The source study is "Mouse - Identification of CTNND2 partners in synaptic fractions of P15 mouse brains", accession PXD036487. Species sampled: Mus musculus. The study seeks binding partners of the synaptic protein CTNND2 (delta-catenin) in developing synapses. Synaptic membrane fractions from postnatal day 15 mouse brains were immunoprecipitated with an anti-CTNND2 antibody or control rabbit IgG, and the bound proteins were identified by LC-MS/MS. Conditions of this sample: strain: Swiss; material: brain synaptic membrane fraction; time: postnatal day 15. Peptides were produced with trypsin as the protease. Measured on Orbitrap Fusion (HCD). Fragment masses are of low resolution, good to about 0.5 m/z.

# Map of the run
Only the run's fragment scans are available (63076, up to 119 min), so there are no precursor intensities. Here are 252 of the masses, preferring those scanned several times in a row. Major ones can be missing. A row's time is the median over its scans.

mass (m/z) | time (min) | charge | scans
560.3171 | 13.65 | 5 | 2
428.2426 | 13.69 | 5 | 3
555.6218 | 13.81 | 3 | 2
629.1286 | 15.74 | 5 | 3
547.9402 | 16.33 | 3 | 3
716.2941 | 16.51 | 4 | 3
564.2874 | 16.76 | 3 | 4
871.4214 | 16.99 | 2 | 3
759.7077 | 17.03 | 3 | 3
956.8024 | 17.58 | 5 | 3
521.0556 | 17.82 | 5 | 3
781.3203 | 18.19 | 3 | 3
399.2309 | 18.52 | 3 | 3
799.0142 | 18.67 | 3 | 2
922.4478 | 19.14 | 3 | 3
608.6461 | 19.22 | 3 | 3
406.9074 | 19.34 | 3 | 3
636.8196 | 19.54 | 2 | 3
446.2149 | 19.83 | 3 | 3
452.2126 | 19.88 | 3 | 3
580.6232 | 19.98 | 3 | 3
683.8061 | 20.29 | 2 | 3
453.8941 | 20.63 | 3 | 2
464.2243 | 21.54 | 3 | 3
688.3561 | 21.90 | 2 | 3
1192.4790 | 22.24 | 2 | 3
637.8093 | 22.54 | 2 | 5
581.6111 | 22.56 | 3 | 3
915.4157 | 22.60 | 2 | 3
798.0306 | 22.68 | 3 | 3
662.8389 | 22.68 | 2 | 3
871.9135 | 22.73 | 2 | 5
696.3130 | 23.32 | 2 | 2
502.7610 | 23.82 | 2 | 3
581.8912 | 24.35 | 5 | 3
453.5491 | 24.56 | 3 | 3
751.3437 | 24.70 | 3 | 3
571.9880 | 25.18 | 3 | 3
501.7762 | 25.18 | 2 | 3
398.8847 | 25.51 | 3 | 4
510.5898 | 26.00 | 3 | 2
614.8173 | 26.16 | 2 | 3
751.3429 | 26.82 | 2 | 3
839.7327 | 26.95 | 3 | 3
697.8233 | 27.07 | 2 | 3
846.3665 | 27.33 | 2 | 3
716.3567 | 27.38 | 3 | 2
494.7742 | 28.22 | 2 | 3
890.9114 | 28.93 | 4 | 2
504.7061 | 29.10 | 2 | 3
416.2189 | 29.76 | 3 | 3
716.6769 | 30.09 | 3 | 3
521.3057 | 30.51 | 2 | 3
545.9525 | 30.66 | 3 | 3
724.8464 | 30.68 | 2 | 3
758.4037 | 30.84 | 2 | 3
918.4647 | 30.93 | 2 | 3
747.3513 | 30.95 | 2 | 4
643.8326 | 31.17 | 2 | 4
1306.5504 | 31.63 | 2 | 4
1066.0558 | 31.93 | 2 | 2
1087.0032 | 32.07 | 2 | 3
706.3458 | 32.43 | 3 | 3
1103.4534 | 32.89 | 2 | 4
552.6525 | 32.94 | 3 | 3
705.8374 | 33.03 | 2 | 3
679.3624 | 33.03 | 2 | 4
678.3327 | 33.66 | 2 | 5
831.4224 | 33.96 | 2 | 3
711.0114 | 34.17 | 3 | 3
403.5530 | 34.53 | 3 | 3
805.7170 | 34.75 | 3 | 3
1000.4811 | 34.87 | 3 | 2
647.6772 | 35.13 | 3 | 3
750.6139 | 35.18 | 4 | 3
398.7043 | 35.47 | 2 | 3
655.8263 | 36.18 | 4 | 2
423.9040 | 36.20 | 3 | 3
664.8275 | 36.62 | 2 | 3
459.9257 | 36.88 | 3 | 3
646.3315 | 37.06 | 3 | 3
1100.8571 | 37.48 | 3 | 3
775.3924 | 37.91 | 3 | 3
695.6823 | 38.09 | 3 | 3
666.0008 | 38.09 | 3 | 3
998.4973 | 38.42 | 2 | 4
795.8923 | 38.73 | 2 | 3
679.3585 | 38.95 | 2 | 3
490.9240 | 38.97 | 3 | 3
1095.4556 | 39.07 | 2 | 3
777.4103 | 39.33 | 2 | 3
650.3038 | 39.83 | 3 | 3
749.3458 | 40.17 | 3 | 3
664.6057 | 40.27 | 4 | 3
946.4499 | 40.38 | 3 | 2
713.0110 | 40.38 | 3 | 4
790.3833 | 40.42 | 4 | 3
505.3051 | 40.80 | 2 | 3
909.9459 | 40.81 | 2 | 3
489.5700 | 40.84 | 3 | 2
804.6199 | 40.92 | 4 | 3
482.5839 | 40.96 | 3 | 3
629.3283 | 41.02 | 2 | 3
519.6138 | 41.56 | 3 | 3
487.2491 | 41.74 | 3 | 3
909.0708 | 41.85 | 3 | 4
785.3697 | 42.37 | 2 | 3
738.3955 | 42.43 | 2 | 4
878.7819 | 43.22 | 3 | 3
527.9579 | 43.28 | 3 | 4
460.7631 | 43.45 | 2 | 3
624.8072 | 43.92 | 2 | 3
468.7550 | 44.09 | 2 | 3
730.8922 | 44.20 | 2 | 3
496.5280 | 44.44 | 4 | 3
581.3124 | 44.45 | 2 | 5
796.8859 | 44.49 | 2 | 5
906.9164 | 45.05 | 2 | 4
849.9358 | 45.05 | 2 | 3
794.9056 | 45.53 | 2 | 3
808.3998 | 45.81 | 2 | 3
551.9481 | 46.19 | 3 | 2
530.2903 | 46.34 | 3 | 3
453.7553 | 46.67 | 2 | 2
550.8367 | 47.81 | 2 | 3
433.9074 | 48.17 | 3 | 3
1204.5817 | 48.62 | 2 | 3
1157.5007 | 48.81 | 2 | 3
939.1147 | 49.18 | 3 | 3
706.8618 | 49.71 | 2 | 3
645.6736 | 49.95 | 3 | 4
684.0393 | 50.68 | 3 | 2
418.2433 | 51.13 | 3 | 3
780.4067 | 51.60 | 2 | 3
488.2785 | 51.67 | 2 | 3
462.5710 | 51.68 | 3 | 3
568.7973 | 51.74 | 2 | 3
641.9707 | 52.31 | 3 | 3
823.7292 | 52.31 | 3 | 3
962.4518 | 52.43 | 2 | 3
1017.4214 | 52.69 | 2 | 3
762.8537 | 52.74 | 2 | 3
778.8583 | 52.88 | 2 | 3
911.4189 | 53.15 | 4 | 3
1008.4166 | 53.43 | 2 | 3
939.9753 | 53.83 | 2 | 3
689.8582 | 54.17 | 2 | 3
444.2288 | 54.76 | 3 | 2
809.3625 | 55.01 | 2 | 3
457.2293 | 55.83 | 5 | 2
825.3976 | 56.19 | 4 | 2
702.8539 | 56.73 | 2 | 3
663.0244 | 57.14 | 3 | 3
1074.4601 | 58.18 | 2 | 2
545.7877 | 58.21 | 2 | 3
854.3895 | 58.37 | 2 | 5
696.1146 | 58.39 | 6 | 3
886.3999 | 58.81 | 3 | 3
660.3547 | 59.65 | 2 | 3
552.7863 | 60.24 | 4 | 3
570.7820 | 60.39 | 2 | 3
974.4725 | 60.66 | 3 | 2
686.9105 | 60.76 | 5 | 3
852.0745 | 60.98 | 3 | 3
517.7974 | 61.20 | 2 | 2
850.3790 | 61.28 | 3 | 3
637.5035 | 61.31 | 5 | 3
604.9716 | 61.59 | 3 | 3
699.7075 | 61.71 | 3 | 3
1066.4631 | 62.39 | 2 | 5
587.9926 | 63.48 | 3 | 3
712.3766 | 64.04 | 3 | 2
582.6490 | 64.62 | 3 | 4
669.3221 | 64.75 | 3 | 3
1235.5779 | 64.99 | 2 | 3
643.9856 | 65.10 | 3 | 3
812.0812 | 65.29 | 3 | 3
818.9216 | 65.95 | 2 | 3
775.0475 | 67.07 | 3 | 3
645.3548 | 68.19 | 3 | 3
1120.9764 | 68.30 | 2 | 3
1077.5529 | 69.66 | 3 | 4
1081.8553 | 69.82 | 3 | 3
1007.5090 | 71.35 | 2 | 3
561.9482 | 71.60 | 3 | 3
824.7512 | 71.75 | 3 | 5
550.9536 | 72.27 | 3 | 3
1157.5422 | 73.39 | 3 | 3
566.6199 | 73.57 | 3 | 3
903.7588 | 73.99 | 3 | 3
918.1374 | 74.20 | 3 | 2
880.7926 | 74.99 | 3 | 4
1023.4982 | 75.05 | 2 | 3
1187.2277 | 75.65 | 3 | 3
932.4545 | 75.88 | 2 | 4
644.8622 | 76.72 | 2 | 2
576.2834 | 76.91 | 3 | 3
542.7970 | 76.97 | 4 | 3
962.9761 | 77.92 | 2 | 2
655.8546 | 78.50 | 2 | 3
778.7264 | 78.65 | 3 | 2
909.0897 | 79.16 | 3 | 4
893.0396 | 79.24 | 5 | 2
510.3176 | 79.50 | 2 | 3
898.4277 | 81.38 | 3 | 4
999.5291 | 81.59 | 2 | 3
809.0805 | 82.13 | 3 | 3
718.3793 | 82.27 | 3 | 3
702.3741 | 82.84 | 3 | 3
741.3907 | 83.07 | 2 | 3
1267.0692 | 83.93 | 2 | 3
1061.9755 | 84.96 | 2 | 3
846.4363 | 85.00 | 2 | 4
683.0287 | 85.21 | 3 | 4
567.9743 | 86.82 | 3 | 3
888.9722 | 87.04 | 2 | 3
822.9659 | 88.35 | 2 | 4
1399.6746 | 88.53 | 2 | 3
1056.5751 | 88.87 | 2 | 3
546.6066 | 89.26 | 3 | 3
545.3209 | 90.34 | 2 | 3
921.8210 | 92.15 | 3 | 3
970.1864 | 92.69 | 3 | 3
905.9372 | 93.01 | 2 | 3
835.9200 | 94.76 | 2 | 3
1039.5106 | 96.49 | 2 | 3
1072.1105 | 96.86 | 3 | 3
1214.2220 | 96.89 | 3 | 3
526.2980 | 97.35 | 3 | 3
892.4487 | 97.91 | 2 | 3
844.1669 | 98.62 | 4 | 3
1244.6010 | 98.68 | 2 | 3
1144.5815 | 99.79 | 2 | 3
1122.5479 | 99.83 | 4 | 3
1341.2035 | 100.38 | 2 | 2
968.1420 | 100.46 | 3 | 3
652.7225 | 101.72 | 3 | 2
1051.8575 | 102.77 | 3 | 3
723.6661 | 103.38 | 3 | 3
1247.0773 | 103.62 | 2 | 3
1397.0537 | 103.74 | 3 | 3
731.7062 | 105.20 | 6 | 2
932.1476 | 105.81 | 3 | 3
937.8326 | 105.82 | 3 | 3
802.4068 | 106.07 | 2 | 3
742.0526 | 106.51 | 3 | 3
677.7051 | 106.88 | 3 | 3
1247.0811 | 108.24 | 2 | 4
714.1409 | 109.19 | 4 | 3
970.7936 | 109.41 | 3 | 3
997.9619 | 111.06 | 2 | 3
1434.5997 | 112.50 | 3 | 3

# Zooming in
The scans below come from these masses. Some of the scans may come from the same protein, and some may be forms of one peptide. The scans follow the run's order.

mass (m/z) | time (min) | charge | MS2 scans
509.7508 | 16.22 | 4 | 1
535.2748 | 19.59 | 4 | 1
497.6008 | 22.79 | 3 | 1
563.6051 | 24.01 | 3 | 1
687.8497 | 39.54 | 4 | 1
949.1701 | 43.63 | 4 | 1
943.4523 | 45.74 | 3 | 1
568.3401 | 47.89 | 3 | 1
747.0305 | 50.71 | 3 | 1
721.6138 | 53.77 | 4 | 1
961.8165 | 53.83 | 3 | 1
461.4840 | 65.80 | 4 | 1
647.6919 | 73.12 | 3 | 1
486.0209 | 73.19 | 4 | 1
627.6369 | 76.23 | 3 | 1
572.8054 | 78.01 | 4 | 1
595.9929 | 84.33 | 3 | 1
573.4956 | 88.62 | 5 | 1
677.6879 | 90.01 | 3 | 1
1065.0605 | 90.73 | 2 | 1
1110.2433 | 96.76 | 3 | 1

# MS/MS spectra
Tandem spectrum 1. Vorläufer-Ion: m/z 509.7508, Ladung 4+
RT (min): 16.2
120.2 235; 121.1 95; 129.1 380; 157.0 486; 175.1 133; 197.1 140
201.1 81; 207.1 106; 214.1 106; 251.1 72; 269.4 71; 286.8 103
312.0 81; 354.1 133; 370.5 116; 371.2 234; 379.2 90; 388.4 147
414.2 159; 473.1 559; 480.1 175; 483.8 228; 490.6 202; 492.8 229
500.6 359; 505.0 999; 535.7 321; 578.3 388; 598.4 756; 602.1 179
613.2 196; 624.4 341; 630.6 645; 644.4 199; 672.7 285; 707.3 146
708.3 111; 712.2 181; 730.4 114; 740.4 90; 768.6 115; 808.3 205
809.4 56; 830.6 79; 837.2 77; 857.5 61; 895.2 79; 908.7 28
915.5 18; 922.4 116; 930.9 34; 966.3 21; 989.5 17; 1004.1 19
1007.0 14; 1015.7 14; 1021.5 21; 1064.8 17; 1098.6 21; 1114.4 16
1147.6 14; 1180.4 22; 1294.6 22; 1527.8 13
Assigned peaks: 175.1 = y1; 578.3 = y4; 707.3 = y5; 354.1 = y5++; 808.3 = y6; 922.4 = y7; 1294.6 = y10; 712.2 = y11++; 768.6 = y12++; 837.2 = y13++; 630.6 = y15+++; 251.1 = b4++; 857.5 = b7; 1114.4 = b9; 157.0 = y1-H2O; 414.2 = y3-NH3; 207.1 = a2; 473.1 = a4; 809.4 = y6 13C
Leading candidate: FSEHIKDEKNTEFQQR
Certainty: high, 99%
Source protein: R3H domain-containing protein 2 (R3hdm2, Q80TM6)

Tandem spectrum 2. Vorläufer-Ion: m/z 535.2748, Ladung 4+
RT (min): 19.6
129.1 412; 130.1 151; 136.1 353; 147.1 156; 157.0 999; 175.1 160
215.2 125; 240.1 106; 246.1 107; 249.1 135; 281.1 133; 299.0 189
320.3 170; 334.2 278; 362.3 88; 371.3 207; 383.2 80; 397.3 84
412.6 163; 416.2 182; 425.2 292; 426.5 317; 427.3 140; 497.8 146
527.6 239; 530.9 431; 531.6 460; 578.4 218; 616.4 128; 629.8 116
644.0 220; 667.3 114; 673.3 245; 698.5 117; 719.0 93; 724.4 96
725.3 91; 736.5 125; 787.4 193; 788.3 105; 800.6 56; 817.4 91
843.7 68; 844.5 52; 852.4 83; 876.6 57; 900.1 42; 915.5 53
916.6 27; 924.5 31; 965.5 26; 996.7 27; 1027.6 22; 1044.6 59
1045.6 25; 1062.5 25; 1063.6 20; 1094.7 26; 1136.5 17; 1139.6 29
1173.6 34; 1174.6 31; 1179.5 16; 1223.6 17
Assigned peaks: 175.1 = y1; 416.2 = y3; 673.3 = y5; 787.4 = y6; 915.5 = y7; 1044.6 = y8; 1173.6 = y9; 644.0 = y10++; 736.5 = y12++; 425.2 = b3; 667.3 = b5; 334.2 = b5++; 852.4 = b7; 426.5 = b7++; 965.5 = b8; 1094.7 = b9; 1223.6 = b10; 157.0 = y1-H2O; 1027.6 = y8-NH3; 578.4 = y9-H2O++; 724.4 = b6 or b12-H2O++; 530.9 = p-H2O++++; 788.3 = y6 13C; 916.6 = y7 13C; 1045.6 = y8 13C; 1174.6 = y9 13C
Leading candidate: MRHLEGQLEEKNQELQR
Certainty: high, 99%
Source protein: Liprin-alpha-2 (Ppfia2, Q8BSS9)

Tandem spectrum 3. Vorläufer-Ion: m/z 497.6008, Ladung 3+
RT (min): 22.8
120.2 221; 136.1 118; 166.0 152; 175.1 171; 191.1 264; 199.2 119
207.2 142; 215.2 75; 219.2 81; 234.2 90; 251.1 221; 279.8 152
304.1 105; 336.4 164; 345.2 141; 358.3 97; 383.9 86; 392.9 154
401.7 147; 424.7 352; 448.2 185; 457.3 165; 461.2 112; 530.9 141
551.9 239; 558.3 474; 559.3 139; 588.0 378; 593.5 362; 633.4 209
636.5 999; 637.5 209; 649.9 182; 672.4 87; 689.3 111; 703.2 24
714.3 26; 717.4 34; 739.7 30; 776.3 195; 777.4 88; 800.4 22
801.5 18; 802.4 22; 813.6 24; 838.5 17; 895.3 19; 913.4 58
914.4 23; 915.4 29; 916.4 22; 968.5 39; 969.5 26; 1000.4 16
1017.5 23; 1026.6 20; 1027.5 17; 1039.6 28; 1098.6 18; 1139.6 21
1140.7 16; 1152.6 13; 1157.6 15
Assigned peaks: 175.1 = y1; 461.2 = y4; 558.3 = y5; 279.8 = y5++; 345.2 = y6++; 776.3 = y7; 913.4 = y8; 457.3 = y8++; 1026.6 = y9; 1139.6 = y10; 251.1 = b2; 358.3 = b6++; 802.4 = b7; 401.7 = b7++; 336.4 = y6-H2O++; 392.9 = b7-H2O++; 915.4 = b8-H2O; 649.9 = b12-H2O++; 448.2 = y8-H2O++ or b4-NH3; 689.3 = y6 or y12++; 777.4 = y7 13C; 914.4 = y8 13C; 1140.7 = y10 13C
Leading candidate: IHTLLHSMPSAQR
Certainty: high, 99%
Source protein: E3 ubiquitin-protein ligase HECW1 (Hecw1, Q8K4P8)

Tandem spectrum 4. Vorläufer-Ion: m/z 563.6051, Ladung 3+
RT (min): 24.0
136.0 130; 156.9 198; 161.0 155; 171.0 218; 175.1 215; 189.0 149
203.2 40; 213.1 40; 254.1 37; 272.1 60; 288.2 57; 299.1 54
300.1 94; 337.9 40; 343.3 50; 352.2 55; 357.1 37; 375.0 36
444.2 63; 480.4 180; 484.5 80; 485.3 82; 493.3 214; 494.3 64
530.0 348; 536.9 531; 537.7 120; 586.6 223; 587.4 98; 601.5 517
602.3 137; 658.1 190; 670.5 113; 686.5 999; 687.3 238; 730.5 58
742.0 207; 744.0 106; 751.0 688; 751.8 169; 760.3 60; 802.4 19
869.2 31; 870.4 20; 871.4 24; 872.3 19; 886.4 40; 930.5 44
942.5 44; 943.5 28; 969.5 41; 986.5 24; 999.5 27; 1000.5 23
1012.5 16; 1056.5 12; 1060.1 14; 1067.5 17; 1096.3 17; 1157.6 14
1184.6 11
Assigned peaks: 175.1 = y1; 536.9 = y10++; 601.5 = y11++; 658.1 = y12++; 751.0 = y14++; 189.0 = b2; 375.0 = b4; 1157.6 = b12; 871.4 = y8-NH3; 742.0 = y14-H2O++; 171.0 = b2-H2O; 300.1 = b3-H2O; 357.1 = b4-H2O; 161.0 = a2; 484.5 = y9-H2O++ or y9-NH3++; 493.3 = y9++ or b10-H2O++; 686.5 = y13++ or y6
Leading candidate: STEGLESPMAGPSNRR
Certainty: high, 99%
Source protein: E3 ubiquitin-protein ligase HECW1 (Hecw1, Q8K4P8)

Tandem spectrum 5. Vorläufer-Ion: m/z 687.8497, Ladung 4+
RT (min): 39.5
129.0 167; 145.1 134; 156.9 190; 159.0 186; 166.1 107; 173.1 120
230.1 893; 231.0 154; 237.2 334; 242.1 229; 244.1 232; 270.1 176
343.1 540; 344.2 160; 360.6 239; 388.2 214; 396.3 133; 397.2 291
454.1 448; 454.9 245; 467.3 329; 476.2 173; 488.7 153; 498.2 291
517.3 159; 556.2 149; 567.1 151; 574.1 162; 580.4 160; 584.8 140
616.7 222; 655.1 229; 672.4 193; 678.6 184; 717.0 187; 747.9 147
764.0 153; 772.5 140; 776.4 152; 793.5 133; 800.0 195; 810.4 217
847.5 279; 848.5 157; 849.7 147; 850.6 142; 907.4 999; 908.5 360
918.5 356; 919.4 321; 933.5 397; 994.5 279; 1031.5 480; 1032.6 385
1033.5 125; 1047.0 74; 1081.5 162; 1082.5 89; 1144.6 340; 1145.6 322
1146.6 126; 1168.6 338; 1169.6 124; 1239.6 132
Assigned peaks: 244.1 = y2; 173.1 = y3++; 810.4 = y8; 907.4 = y9; 454.1 = y9++; 994.5 = y10; 1081.5 = y11; 1168.6 = y12; 584.8 = y12++; 1239.6 = y13; 764.0 = y16++; 237.2 = b2; 793.5 = b8; 397.2 = b8++; 476.2 = b10++; 933.5 = b10-H2O; 908.5 = y9 13C; 1082.5 = y11 13C; 1169.6 = y12 13C
Leading candidate: VHPGTSITASVTASSLASSSPPSGHSTPK
Certainty: high, 99%
Source protein: Liprin-alpha-2 (Ppfia2, Q8BSS9)

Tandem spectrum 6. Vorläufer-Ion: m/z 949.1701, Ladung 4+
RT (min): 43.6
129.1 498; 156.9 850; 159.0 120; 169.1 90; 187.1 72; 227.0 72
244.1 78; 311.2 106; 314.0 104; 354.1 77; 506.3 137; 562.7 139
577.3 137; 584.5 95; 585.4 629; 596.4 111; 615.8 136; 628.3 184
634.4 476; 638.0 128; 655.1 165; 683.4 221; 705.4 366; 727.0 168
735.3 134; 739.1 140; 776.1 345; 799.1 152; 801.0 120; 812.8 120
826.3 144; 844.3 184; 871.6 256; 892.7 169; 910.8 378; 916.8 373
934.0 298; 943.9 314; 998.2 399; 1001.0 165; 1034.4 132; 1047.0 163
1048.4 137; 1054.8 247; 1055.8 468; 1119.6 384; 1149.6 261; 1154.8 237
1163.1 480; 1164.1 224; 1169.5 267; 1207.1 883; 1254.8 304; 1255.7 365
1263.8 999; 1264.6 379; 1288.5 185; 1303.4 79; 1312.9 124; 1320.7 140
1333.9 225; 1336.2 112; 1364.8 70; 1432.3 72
Assigned peaks: 506.3 = y4; 577.3 = y5; 634.4 = y6; 705.4 = y7; 1034.4 = y10; 615.8 = y12++; 934.0 = y18++; 998.2 = y19++; 1054.8 = y20++; 1119.6 = y21++; 1163.1 = y22++; 1263.8 = y24++; 1312.9 = y25++; 187.1 = b2; 628.3 = b6; 1169.5 = b12; 585.4 = b12++; 735.3 = b15++; 169.1 = b2-H2O; 1364.8 = b14-H2O; 159.0 = a2; 776.1 = y8 or y22+++; 812.8 = b23+++ or y16++
Leading candidate: DAKPESPSEGNGVNSSENQNQEHAGPVEEAAGAMEAR
Certainty: high, 99%
Source protein: E3 ubiquitin-protein ligase HECW1 (Hecw1, Q8K4P8)

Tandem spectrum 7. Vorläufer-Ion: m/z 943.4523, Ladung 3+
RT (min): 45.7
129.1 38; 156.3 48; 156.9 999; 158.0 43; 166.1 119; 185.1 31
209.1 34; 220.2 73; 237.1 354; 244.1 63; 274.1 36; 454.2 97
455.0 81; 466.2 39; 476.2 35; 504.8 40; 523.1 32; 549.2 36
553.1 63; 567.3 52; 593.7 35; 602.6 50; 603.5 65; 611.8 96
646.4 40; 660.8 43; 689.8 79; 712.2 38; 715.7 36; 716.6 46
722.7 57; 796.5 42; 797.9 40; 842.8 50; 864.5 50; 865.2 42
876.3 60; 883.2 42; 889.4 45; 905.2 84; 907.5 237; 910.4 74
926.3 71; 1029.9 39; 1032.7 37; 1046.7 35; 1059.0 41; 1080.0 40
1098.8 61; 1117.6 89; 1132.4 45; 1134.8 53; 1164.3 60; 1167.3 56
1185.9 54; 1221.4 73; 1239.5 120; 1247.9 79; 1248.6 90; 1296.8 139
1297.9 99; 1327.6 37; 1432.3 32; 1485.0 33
Assigned peaks: 244.1 = y2; 907.5 = y9; 454.2 = y9++; 1248.6 = y12; 1296.8 = y27++; 237.1 = b2; 864.5 = b9; 476.2 = b10++; 611.8 = b13++; 129.1 = y1-H2O; 889.4 = y9-H2O; 209.1 = a2; 1239.5 = y26-NH3++ or y26-H2O++
Leading candidate: VHPGTSITASVTASSLASSS(ph)PPSGHSTPK
Certainty: very low, 20%
Competing matches: VHPGTSITASVTAS(ph)SLASSSPPSGHSTPK - very low, 20%; VHPGTSITAS(ph)VTASSLASSSPPSGHSTPK - very low, 10%; VHPGTSITASVT(ph)ASSLASSSPPSGHSTPK - very low, 10%
These differ only in where the modification sits.
Source protein: Liprin-alpha-2 (Ppfia2, Q8BSS9), if the peptide is right

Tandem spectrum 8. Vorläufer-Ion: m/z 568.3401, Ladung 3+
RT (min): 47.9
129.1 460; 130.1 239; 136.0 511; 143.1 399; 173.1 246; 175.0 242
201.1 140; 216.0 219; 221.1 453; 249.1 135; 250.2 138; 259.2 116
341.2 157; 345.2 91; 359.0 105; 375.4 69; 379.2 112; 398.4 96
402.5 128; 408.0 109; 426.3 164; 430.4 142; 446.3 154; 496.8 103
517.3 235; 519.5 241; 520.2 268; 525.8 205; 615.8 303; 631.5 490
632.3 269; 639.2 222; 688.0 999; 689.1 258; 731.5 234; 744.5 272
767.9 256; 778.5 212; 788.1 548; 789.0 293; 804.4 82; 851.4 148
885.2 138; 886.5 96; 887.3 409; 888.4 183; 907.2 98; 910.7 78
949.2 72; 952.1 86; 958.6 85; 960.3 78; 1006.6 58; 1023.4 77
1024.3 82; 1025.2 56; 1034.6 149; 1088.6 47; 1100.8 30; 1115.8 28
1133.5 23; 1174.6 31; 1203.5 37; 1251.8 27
Assigned peaks: 175.0 = y1; 359.0 = y3; 430.4 = y4; 1034.6 = y10; 631.5 = y12++; 688.0 = y13++; 744.5 = y14++; 496.8 = y14+++; 788.1 = y15++; 525.8 = y15+++; 129.1 = b2; 216.0 = b3; 960.3 = b10; 341.2 = y3-H2O
Leading candidate: GASLLARPGHSLIAAIR
Certainty: high, 99%
Source protein: E3 ubiquitin-protein ligase HECW1 (Hecw1, Q8K4P8)

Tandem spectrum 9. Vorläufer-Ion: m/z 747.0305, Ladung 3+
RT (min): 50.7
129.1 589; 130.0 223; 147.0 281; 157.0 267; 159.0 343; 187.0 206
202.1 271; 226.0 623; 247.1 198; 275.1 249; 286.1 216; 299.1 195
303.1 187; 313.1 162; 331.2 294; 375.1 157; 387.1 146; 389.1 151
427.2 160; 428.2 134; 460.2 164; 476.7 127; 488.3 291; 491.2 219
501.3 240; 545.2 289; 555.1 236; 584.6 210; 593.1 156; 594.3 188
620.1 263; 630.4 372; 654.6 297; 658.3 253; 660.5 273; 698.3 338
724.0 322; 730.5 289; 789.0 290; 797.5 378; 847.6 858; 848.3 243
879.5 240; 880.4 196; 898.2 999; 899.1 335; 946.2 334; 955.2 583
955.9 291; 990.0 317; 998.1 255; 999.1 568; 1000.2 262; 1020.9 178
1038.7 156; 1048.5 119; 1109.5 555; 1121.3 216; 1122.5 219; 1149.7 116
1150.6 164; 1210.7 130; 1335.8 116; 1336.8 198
Assigned peaks: 147.0 = y1; 275.1 = y2; 491.2 = y4; 620.1 = y5; 879.5 = y7; 1335.8 = y11; 847.6 = y14++; 898.2 = y15++; 955.2 = y16++; 331.2 = b3; 129.1 = y1-H2O; 946.2 = y16-H2O++; 226.0 = b2-H2O; 313.1 = b3-H2O; 427.2 = b4-H2O; 303.1 = a3; 698.3 = b18+++ or y18-H2O+++
Leading candidate: (ac)-SNSNTTQETLEIMKESEKK
Certainty: high, 99%
Source protein: R3H domain-containing protein 2 (R3hdm2, Q80TM6)

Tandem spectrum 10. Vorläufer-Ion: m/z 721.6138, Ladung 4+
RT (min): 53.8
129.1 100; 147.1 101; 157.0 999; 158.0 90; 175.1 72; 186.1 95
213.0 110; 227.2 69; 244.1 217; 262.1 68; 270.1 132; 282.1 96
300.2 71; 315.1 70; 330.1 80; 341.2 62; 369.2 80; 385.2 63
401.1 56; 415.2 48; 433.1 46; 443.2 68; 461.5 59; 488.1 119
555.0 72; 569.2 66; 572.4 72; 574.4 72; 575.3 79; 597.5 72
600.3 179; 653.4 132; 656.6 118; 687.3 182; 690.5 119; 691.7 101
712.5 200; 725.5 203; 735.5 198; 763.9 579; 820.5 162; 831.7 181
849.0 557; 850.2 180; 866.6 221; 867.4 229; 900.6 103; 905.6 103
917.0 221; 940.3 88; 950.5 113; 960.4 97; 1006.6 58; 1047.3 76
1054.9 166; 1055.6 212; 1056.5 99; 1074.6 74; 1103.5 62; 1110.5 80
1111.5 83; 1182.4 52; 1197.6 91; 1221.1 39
Assigned peaks: 147.1 = y1; 244.1 = y2; 315.1 = y3; 443.2 = y4; 1197.6 = y11; 656.6 = y12++; 735.5 = y14++; 763.9 = y15++; 820.5 = y16++; 849.0 = y17++; 905.6 = y18++; 1054.9 = y21++; 175.1 = b2; 1074.6 = b11; 1221.1 = b25++; 129.1 = y1-H2O; 227.2 = y2-NH3; 157.0 = b2-H2O; 270.1 = b3-H2O
Leading candidate: SSLSASLEPDSLGLGSANSSQDSLHKAPK
Certainty: high, 99%
Source protein: Liprin-alpha-2 (Ppfia2, Q8BSS9)

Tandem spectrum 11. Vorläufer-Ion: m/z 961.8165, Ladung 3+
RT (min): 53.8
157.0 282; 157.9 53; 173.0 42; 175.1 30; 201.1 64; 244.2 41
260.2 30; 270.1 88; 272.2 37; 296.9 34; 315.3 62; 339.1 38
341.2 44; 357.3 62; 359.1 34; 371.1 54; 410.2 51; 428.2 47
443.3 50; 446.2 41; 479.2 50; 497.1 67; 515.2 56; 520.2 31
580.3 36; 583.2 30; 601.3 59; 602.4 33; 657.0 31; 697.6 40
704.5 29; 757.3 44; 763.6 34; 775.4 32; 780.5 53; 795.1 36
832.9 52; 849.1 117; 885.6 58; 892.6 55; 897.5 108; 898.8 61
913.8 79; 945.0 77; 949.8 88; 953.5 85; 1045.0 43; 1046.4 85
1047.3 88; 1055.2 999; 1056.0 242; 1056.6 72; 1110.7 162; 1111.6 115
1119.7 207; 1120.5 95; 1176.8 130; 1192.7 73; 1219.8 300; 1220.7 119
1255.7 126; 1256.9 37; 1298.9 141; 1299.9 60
Same neutral mass as scan 10, at another charge and at about the same time. The peaks in common include that scan's b2, y2, y3, y4, y17++ and y21++.
Assigned peaks: 244.2 = y2; 315.3 = y3; 443.3 = y4; 580.3 = y5; 780.5 = y7; 849.1 = y17++; 1055.2 = y21++; 1119.7 = y22++; 1219.8 = y24++; 1298.9 = y26++; 175.1 = b2; 446.2 = b5; 775.4 = b8; 157.0 = b2-H2O; 270.1 = b3-H2O; 428.2 = b5-H2O; 515.2 = b6-H2O; 757.3 = b8-H2O; 260.2 = a3; 1110.7 = y10 or y22-H2O++
Leading candidate: SSLSASLEPDSLGLGSANSSQDSLHKAPK
Certainty: fairly high, 90%
Source protein: Liprin-alpha-2 (Ppfia2, Q8BSS9)

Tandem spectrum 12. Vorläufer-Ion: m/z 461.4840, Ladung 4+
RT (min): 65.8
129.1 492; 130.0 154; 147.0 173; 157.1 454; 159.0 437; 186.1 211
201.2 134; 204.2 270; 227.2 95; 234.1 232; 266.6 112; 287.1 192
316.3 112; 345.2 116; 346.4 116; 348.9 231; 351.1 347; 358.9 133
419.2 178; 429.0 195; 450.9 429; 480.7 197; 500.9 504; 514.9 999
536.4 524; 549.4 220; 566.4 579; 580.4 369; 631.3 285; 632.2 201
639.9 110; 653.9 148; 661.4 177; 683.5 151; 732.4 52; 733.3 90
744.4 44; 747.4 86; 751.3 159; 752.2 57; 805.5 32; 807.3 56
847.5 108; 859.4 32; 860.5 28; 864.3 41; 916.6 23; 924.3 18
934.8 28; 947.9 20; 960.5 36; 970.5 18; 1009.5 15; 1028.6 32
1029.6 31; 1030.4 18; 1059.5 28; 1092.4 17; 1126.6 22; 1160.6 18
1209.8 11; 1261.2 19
Assigned peaks: 147.0 = y1; 204.2 = y2; 351.1 = y3; 536.4 = y5; 683.5 = y6; 419.2 = b3; 631.3 = b5; 316.3 = b5++; 744.4 = b6; 450.9 = b7++; 1028.6 = b8; 514.9 = b8++; 580.4 = b9++; 653.9 = b10++; 129.1 = y1-H2O; 186.1 = y2-H2O; 287.1 = b2-NH3
Leading candidate: FRDPDLRQMFGQFGK via the M+1 peak
Certainty: high, 99%
Source protein: RNA binding protein fox-1 homolog 1 (Rbfox1, Q9JJ43) (or a close relative)

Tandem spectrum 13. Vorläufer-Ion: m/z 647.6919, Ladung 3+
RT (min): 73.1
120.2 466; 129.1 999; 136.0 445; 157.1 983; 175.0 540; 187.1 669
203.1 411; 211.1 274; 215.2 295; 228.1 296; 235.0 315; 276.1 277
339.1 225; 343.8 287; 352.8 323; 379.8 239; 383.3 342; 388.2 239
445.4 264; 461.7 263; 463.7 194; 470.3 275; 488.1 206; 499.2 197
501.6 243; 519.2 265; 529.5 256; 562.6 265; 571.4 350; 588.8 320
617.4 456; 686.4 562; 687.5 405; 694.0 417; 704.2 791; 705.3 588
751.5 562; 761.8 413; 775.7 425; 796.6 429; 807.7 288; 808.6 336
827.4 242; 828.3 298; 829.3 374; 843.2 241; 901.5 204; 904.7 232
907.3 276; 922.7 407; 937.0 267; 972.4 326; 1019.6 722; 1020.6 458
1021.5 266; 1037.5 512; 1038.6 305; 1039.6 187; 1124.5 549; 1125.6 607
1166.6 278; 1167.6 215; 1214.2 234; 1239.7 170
Assigned peaks: 388.2 = y3; 445.4 = y4; 775.7 = y7; 922.7 = y8; 461.7 = y8++; 1037.5 = y9; 519.2 = y9++; 1124.5 = y10; 562.6 = y10++; 383.3 = b3; 470.3 = b4; 617.4 = b5; 704.2 = b6; 352.8 = b6++; 904.7 = b8; 1019.6 = b9; 1166.6 = b10; 827.4 = y15-H2O++; 686.4 = b6-H2O; 129.1 = a1 or y1-H2O; 120.2 = immonium F; 1020.6 = b9 13C; 1038.6 = y9 13C; 1167.6 = b10 13C
Leading candidate: RLISFSLSDFQAMGLKK
Certainty: high, 99%
Source protein: E3 ubiquitin-protein ligase HECW1 (Hecw1, Q8K4P8)

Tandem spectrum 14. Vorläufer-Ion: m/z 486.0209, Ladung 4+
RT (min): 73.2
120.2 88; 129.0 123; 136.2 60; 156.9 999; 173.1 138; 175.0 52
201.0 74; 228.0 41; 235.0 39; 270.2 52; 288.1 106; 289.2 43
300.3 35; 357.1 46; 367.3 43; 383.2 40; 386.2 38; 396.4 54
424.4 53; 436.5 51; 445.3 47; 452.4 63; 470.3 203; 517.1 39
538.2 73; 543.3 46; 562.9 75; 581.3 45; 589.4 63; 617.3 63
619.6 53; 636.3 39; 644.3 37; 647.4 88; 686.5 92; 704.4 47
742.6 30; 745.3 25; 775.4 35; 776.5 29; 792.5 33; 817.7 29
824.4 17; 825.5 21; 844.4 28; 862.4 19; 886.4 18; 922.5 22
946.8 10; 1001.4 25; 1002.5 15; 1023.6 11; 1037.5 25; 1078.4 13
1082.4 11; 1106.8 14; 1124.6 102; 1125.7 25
Same neutral mass as scan 13, in a different charge state and at about the same time. Shared peaks include that scan's b5, b6, y4, y7, y8, y9, y10 and y10++.
Assigned peaks: 445.3 = y4; 647.4 = y6; 775.4 = y7; 922.5 = y8; 1037.5 = y9; 1124.6 = y10; 562.9 = y10++; 270.2 = b2; 383.2 = b3; 470.3 = b4; 617.3 = b5; 704.4 = b6; 686.5 = b6-H2O; 129.0 = a1 or y1-H2O; 120.2 = immonium F; 1125.7 = y10 13C
Leading candidate: RLISFSLSDFQAMGLKK
Certainty: high, 99%
Source protein: E3 ubiquitin-protein ligase HECW1 (Hecw1, Q8K4P8)

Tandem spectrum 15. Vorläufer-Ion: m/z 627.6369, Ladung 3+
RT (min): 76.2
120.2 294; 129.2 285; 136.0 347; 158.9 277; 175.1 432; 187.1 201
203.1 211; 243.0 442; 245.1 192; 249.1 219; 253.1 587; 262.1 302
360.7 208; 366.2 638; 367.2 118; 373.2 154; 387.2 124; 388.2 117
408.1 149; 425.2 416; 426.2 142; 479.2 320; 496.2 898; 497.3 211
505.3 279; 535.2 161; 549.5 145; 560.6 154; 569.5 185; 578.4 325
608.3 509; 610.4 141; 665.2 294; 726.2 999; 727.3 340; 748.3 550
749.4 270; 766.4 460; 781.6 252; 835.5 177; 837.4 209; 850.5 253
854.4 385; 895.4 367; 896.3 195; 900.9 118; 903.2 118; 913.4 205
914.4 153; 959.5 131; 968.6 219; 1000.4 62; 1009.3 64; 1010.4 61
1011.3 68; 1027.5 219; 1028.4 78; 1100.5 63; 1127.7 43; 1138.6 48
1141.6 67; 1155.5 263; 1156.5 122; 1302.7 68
Assigned peaks: 175.1 = y1; 262.1 = y2; 425.2 = y3; 496.2 = y4; 726.2 = y6; 854.4 = y7; 968.6 = y8; 253.1 = b2; 366.2 = b3; 479.2 = b4; 608.3 = b5; 665.2 = b6; 766.4 = b7; 913.4 = b8; 1027.5 = b9; 1155.5 = b10; 578.4 = b10++; 245.1 = y2-NH3; 837.4 = y7-NH3; 549.5 = y9-H2O++; 748.3 = b7-H2O; 895.4 = b8-H2O; 505.3 = b9-H2O++; 1138.6 = b10-NH3; 120.2 = immonium F; 136.0 = immonium Y; 367.2 = b3 13C; 426.2 = y3 13C; 497.3 = y4 13C; 727.3 = y6 13C; 749.4 = b7-H2O 13C; 896.3 = b8-H2O 13C; 914.4 = b8 13C; 1028.4 = b9 13C; 1156.5 = b10 13C
Leading candidate: DHLLEGTFNQVMAYSR
Certainty: high, 99%
Source protein: E3 ubiquitin-protein ligase HECW1 (Hecw1, Q8K4P8)

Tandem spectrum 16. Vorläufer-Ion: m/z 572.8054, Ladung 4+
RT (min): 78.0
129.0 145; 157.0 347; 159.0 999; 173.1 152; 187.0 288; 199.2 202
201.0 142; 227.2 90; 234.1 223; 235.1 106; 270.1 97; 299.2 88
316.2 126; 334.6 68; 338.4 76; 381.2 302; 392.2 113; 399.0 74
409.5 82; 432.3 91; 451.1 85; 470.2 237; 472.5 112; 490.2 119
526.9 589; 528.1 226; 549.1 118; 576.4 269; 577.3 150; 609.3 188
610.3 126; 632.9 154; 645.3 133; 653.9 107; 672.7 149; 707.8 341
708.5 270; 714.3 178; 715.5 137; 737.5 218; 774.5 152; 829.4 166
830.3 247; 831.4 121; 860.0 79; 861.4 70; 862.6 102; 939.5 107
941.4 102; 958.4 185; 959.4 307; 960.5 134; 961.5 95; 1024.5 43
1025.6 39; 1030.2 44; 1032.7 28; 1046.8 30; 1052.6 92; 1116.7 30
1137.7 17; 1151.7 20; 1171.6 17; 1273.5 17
Assigned peaks: 338.4 = y2; 451.1 = y3; 609.3 = y5; 737.5 = y6; 1024.5 = y9; 1137.7 = y10; 173.1 = b3++; 334.6 = b6++; 392.2 = b7++; 939.5 = b9; 470.2 = b9++; 1052.6 = b10; 526.9 = b10++; 1151.7 = b11; 576.4 = b11++; 632.9 = b12++; 157.0 = y1-H2O
Leading candidate: TRSHADDVGLVLSSLQASIYR
Certainty: high, 99%
Source protein: RNA binding protein fox-1 homolog 1 (Rbfox1, Q9JJ43)

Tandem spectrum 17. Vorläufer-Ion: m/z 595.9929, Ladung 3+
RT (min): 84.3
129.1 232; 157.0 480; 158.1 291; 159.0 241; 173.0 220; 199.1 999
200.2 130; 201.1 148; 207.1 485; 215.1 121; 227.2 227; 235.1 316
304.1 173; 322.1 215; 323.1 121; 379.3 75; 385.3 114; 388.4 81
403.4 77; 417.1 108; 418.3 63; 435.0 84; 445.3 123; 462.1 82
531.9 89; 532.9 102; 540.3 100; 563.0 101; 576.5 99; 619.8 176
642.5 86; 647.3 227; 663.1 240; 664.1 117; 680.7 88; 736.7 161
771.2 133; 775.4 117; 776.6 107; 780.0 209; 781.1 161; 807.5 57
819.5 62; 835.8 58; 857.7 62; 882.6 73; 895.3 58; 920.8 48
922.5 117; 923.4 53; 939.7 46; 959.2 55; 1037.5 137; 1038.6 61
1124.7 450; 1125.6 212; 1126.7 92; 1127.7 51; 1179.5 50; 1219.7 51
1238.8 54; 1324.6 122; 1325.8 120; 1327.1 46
Assigned peaks: 445.3 = y4; 647.3 = y6; 775.4 = y7; 922.5 = y8; 462.1 = y8++; 1037.5 = y9; 1124.7 = y10; 563.0 = y10++; 619.8 = y11++; 1324.6 = y12; 663.1 = y12++; 736.7 = y13++; 780.0 = y14++; 227.2 = b2; 129.1 = y1-H2O; 1219.7 = y11-H2O; 199.1 = a2; 388.4 = y3 or y7++; 923.4 = y8 13C; 1038.6 = y9 13C; 1125.6 = y10 13C; 1325.8 = y12 13C
Leading candidate: LISFSLSDFQAMGLKK via the M+1 peak
Certainty: high, 99%
Source protein: E3 ubiquitin-protein ligase HECW1 (Hecw1, Q8K4P8)

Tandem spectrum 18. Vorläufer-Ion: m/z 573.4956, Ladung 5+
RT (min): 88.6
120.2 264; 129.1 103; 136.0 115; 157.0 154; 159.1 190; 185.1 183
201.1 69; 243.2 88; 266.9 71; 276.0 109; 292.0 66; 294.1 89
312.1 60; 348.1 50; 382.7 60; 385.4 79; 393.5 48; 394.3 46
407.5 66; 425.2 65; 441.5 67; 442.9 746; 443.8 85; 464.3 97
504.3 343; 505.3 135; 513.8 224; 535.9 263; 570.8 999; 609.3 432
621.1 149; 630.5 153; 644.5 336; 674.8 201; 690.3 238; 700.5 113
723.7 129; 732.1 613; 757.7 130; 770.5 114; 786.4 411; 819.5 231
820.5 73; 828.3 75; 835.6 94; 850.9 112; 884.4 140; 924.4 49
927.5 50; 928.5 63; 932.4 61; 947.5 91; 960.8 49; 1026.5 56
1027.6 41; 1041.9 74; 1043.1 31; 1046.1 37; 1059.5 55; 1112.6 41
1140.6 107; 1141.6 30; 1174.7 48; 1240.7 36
Assigned peaks: 385.4 = y3; 884.4 = y7; 442.9 = y7++; 535.9 = y9++; 674.8 = y11++; 732.1 = y12++; 292.0 = b2; 927.5 = b7; 464.3 = b7++; 1026.5 = b8; 513.8 = b8++; 1140.6 = b9; 570.8 = b9++; 644.5 = b10++; 757.7 = b12++; 932.4 = b15++; 157.0 = y1-H2O; 786.4 = a6; 1112.6 = a9; 609.3 = y10++ or y5-H2O; 120.2 = immonium F; 136.0 = immonium Y; 1027.6 = b8 13C; 1141.6 = b9 13C
Leading candidate: YQHNRDLVNFINMFADTRLELPR via the M+1 peak
Certainty: high, 99%
Source protein: E3 ubiquitin-protein ligase HECW1 (Hecw1, Q8K4P8)

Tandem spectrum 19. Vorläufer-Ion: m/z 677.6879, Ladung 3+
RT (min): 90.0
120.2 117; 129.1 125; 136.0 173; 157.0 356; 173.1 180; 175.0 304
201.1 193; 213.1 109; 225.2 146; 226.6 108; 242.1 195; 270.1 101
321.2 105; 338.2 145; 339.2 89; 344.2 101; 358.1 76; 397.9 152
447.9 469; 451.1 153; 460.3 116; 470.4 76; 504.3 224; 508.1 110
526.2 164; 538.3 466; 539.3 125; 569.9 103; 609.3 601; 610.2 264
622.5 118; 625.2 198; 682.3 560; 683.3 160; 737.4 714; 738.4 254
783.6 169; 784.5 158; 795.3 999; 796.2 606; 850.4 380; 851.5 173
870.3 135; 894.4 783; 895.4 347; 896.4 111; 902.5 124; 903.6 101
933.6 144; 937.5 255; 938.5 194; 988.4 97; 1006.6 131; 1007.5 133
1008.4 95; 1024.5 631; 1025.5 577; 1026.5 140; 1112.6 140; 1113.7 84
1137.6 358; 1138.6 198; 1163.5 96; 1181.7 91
Against scan 16, this peptide measures about 257.15 Da lighter. The peaks in common include scan 16's y2, y3, y5, y6, y9 and y10. Shifted by that mass, divided by the ion's charge: scan 16's b9 to 682.3 (b7 here), b10 to 795.3 (b8 here), b11 to 894.4 (b9 here), b11++ to 447.9 (b9++ here).
Assigned peaks: 175.0 = y1; 338.2 = y2; 451.1 = y3; 538.3 = y4; 609.3 = y5; 737.4 = y6; 850.4 = y7; 937.5 = y8; 1024.5 = y9; 1137.6 = y10; 225.2 = b2; 526.2 = b5; 625.2 = b6; 682.3 = b7; 795.3 = b8; 894.4 = b9; 447.9 = b9++; 1007.5 = b10; 157.0 = y1-H2O; 508.1 = b5-H2O; 1163.5 = b12-H2O; 136.0 = immonium Y; 539.3 = y4 13C; 610.2 = y5 13C; 683.3 = b7 13C; 738.4 = y6 13C; 796.2 = b8 13C; 851.5 = y7 13C; 895.4 = b9 13C; 938.5 = y8 13C; 1008.4 = b10 13C; 1138.6 = y10 13C
Leading candidate: SHADDVGLVLSSLQASIYR
Certainty: high, 99%
Source protein: RNA binding protein fox-1 homolog 1 (Rbfox1, Q9JJ43)

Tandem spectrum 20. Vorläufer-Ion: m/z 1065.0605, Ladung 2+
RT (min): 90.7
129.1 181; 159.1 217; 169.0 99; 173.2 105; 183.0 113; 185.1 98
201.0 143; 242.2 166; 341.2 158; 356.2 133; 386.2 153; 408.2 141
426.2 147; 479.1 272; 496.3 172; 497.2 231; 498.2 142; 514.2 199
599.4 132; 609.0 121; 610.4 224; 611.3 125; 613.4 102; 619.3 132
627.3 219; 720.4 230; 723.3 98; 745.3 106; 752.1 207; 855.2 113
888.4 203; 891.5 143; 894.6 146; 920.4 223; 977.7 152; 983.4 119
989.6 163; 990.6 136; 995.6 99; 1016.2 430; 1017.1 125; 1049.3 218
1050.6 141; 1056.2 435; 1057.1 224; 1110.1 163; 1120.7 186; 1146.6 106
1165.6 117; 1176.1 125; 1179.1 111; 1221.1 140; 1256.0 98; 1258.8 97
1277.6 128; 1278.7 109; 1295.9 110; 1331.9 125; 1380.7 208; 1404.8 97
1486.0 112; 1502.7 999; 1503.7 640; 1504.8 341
Assigned peaks: 619.3 = y7; 720.4 = y8; 920.4 = y10; 1277.6 = y13; 1502.7 = y15; 752.1 = y15++; 242.2 = b2; 356.2 = b3; 514.2 = b5; 627.3 = b6; 129.1 = y1-H2O; 426.2 = b4-NH3; 496.3 = b5-H2O; 497.2 = b5-NH3; 610.4 = b6-NH3; 599.4 = a6; 1056.2 = p-H2O++; 1278.7 = y13 13C; 1503.7 = y15 13C
Leading candidate: QLNSALPQDIESLTGGLTGSK
Certainty: fairly high, 90%
Source protein: Liprin-alpha-2 (Ppfia2, Q8BSS9)

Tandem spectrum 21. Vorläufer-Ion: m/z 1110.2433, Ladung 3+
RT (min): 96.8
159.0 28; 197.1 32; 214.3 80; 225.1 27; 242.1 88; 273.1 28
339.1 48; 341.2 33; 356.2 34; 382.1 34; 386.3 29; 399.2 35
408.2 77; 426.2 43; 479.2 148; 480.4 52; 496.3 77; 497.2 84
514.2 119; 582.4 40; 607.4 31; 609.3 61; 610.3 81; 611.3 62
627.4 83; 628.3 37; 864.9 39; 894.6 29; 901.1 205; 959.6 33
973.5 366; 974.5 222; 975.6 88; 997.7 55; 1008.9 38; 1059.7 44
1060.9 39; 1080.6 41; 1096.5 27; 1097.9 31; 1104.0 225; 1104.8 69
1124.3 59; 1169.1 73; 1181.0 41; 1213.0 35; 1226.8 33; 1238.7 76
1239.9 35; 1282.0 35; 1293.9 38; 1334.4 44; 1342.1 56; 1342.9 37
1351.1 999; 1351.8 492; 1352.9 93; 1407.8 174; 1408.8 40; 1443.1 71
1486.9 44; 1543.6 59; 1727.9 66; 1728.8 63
Assigned peaks: 973.5 = y9; 959.6 = y20++; 1059.7 = y22++; 1124.3 = y23++; 1351.1 = y27++; 901.1 = y27+++; 1543.6 = y31++; 242.1 = b2; 356.2 = b3; 514.2 = b5; 627.4 = b6; 1080.6 = b10; 225.1 = b2-NH3; 339.1 = b3-NH3; 426.2 = b4-NH3; 496.3 = b5-H2O; 497.2 = b5-NH3; 610.3 = b6-NH3; 214.3 = a2; 628.3 = b6 13C; 974.5 = y9 13C
Leading candidate: QLNSALPQDIESLTGGLTGSKGADPPEFAALTK via the M+2 peak
Certainty: fairly high, 85%
Source protein: Liprin-alpha-2 (Ppfia2, Q8BSS9)

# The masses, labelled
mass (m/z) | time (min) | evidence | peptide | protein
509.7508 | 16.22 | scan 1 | FSEHIKDEKNTEFQQR | R3hdm2
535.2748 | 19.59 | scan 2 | MRHLEGQLEEKNQELQR | Ppfia2
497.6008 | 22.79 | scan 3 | IHTLLHSMPSAQR | Hecw1
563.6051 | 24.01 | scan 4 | STEGLESPMAGPSNRR | Hecw1
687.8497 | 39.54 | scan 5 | VHPGTSITASVTASSLASSSPPSGHSTPK | Ppfia2
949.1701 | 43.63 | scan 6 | DAKPESPSEGNGVNSSENQNQEHAGPVEEAAGAMEAR | Hecw1
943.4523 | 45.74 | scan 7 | VHPGTSITASVTASSLASSS(ph)PPSGHSTPK (only a guess) | Ppfia2, if the peptide is right
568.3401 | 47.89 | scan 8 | GASLLARPGHSLIAAIR | Hecw1
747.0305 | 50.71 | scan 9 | (ac)-SNSNTTQETLEIMKESEKK | R3hdm2
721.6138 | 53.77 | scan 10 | SSLSASLEPDSLGLGSANSSQDSLHKAPK | Ppfia2
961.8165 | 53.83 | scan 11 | SSLSASLEPDSLGLGSANSSQDSLHKAPK | Ppfia2
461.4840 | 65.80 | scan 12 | FRDPDLRQMFGQFGK via the M+1 peak | Rbfox1 (or a close relative)
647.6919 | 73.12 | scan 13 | RLISFSLSDFQAMGLKK | Hecw1
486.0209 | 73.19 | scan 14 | RLISFSLSDFQAMGLKK | Hecw1
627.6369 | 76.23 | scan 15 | DHLLEGTFNQVMAYSR | Hecw1
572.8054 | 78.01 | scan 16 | TRSHADDVGLVLSSLQASIYR | Rbfox1
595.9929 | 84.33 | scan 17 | LISFSLSDFQAMGLKK via the M+1 peak | Hecw1
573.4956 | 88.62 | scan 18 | YQHNRDLVNFINMFADTRLELPR via the M+1 peak | Hecw1
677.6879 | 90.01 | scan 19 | SHADDVGLVLSSLQASIYR | Rbfox1
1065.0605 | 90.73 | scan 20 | QLNSALPQDIESLTGGLTGSK | Ppfia2
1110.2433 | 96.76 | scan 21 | QLNSALPQDIESLTGGLTGSKGADPPEFAALTK via the M+2 peak | Ppfia2

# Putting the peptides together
- Scans 1 and 9: 2 peptides of R3H domain-containing protein 2 (R3hdm2, Q80TM6). These scans cover residues 2-20 and 239-254 of its 1044 residues.
- Scans 2, 5, 10, 11, 20 and 21: 5 peptides of Liprin-alpha-2 (Ppfia2, Q8BSS9). These scans cover residues 76-108, 434-450, 698-726 and 798-826 of its 1257 residues. Scan 7 may belong here too.
- Scans 3, 4, 6, 8, 13, 14, 15, 17 and 18: 8 peptides of E3 ubiquitin-protein ligase HECW1 (Hecw1, Q8K4P8). These scans cover residues 203-219, 391-427, 564-576, 780-795, 998-1020, 1085-1101 and 1255-1270 of its 1604 residues.
- Scans 12, 16 and 19: 3 peptides of RNA binding protein fox-1 homolog 1 (Rbfox1, Q9JJ43). These scans cover residues 127-141 and 367-387 of its 396 residues. 1 of the peptides could also come from a close relative.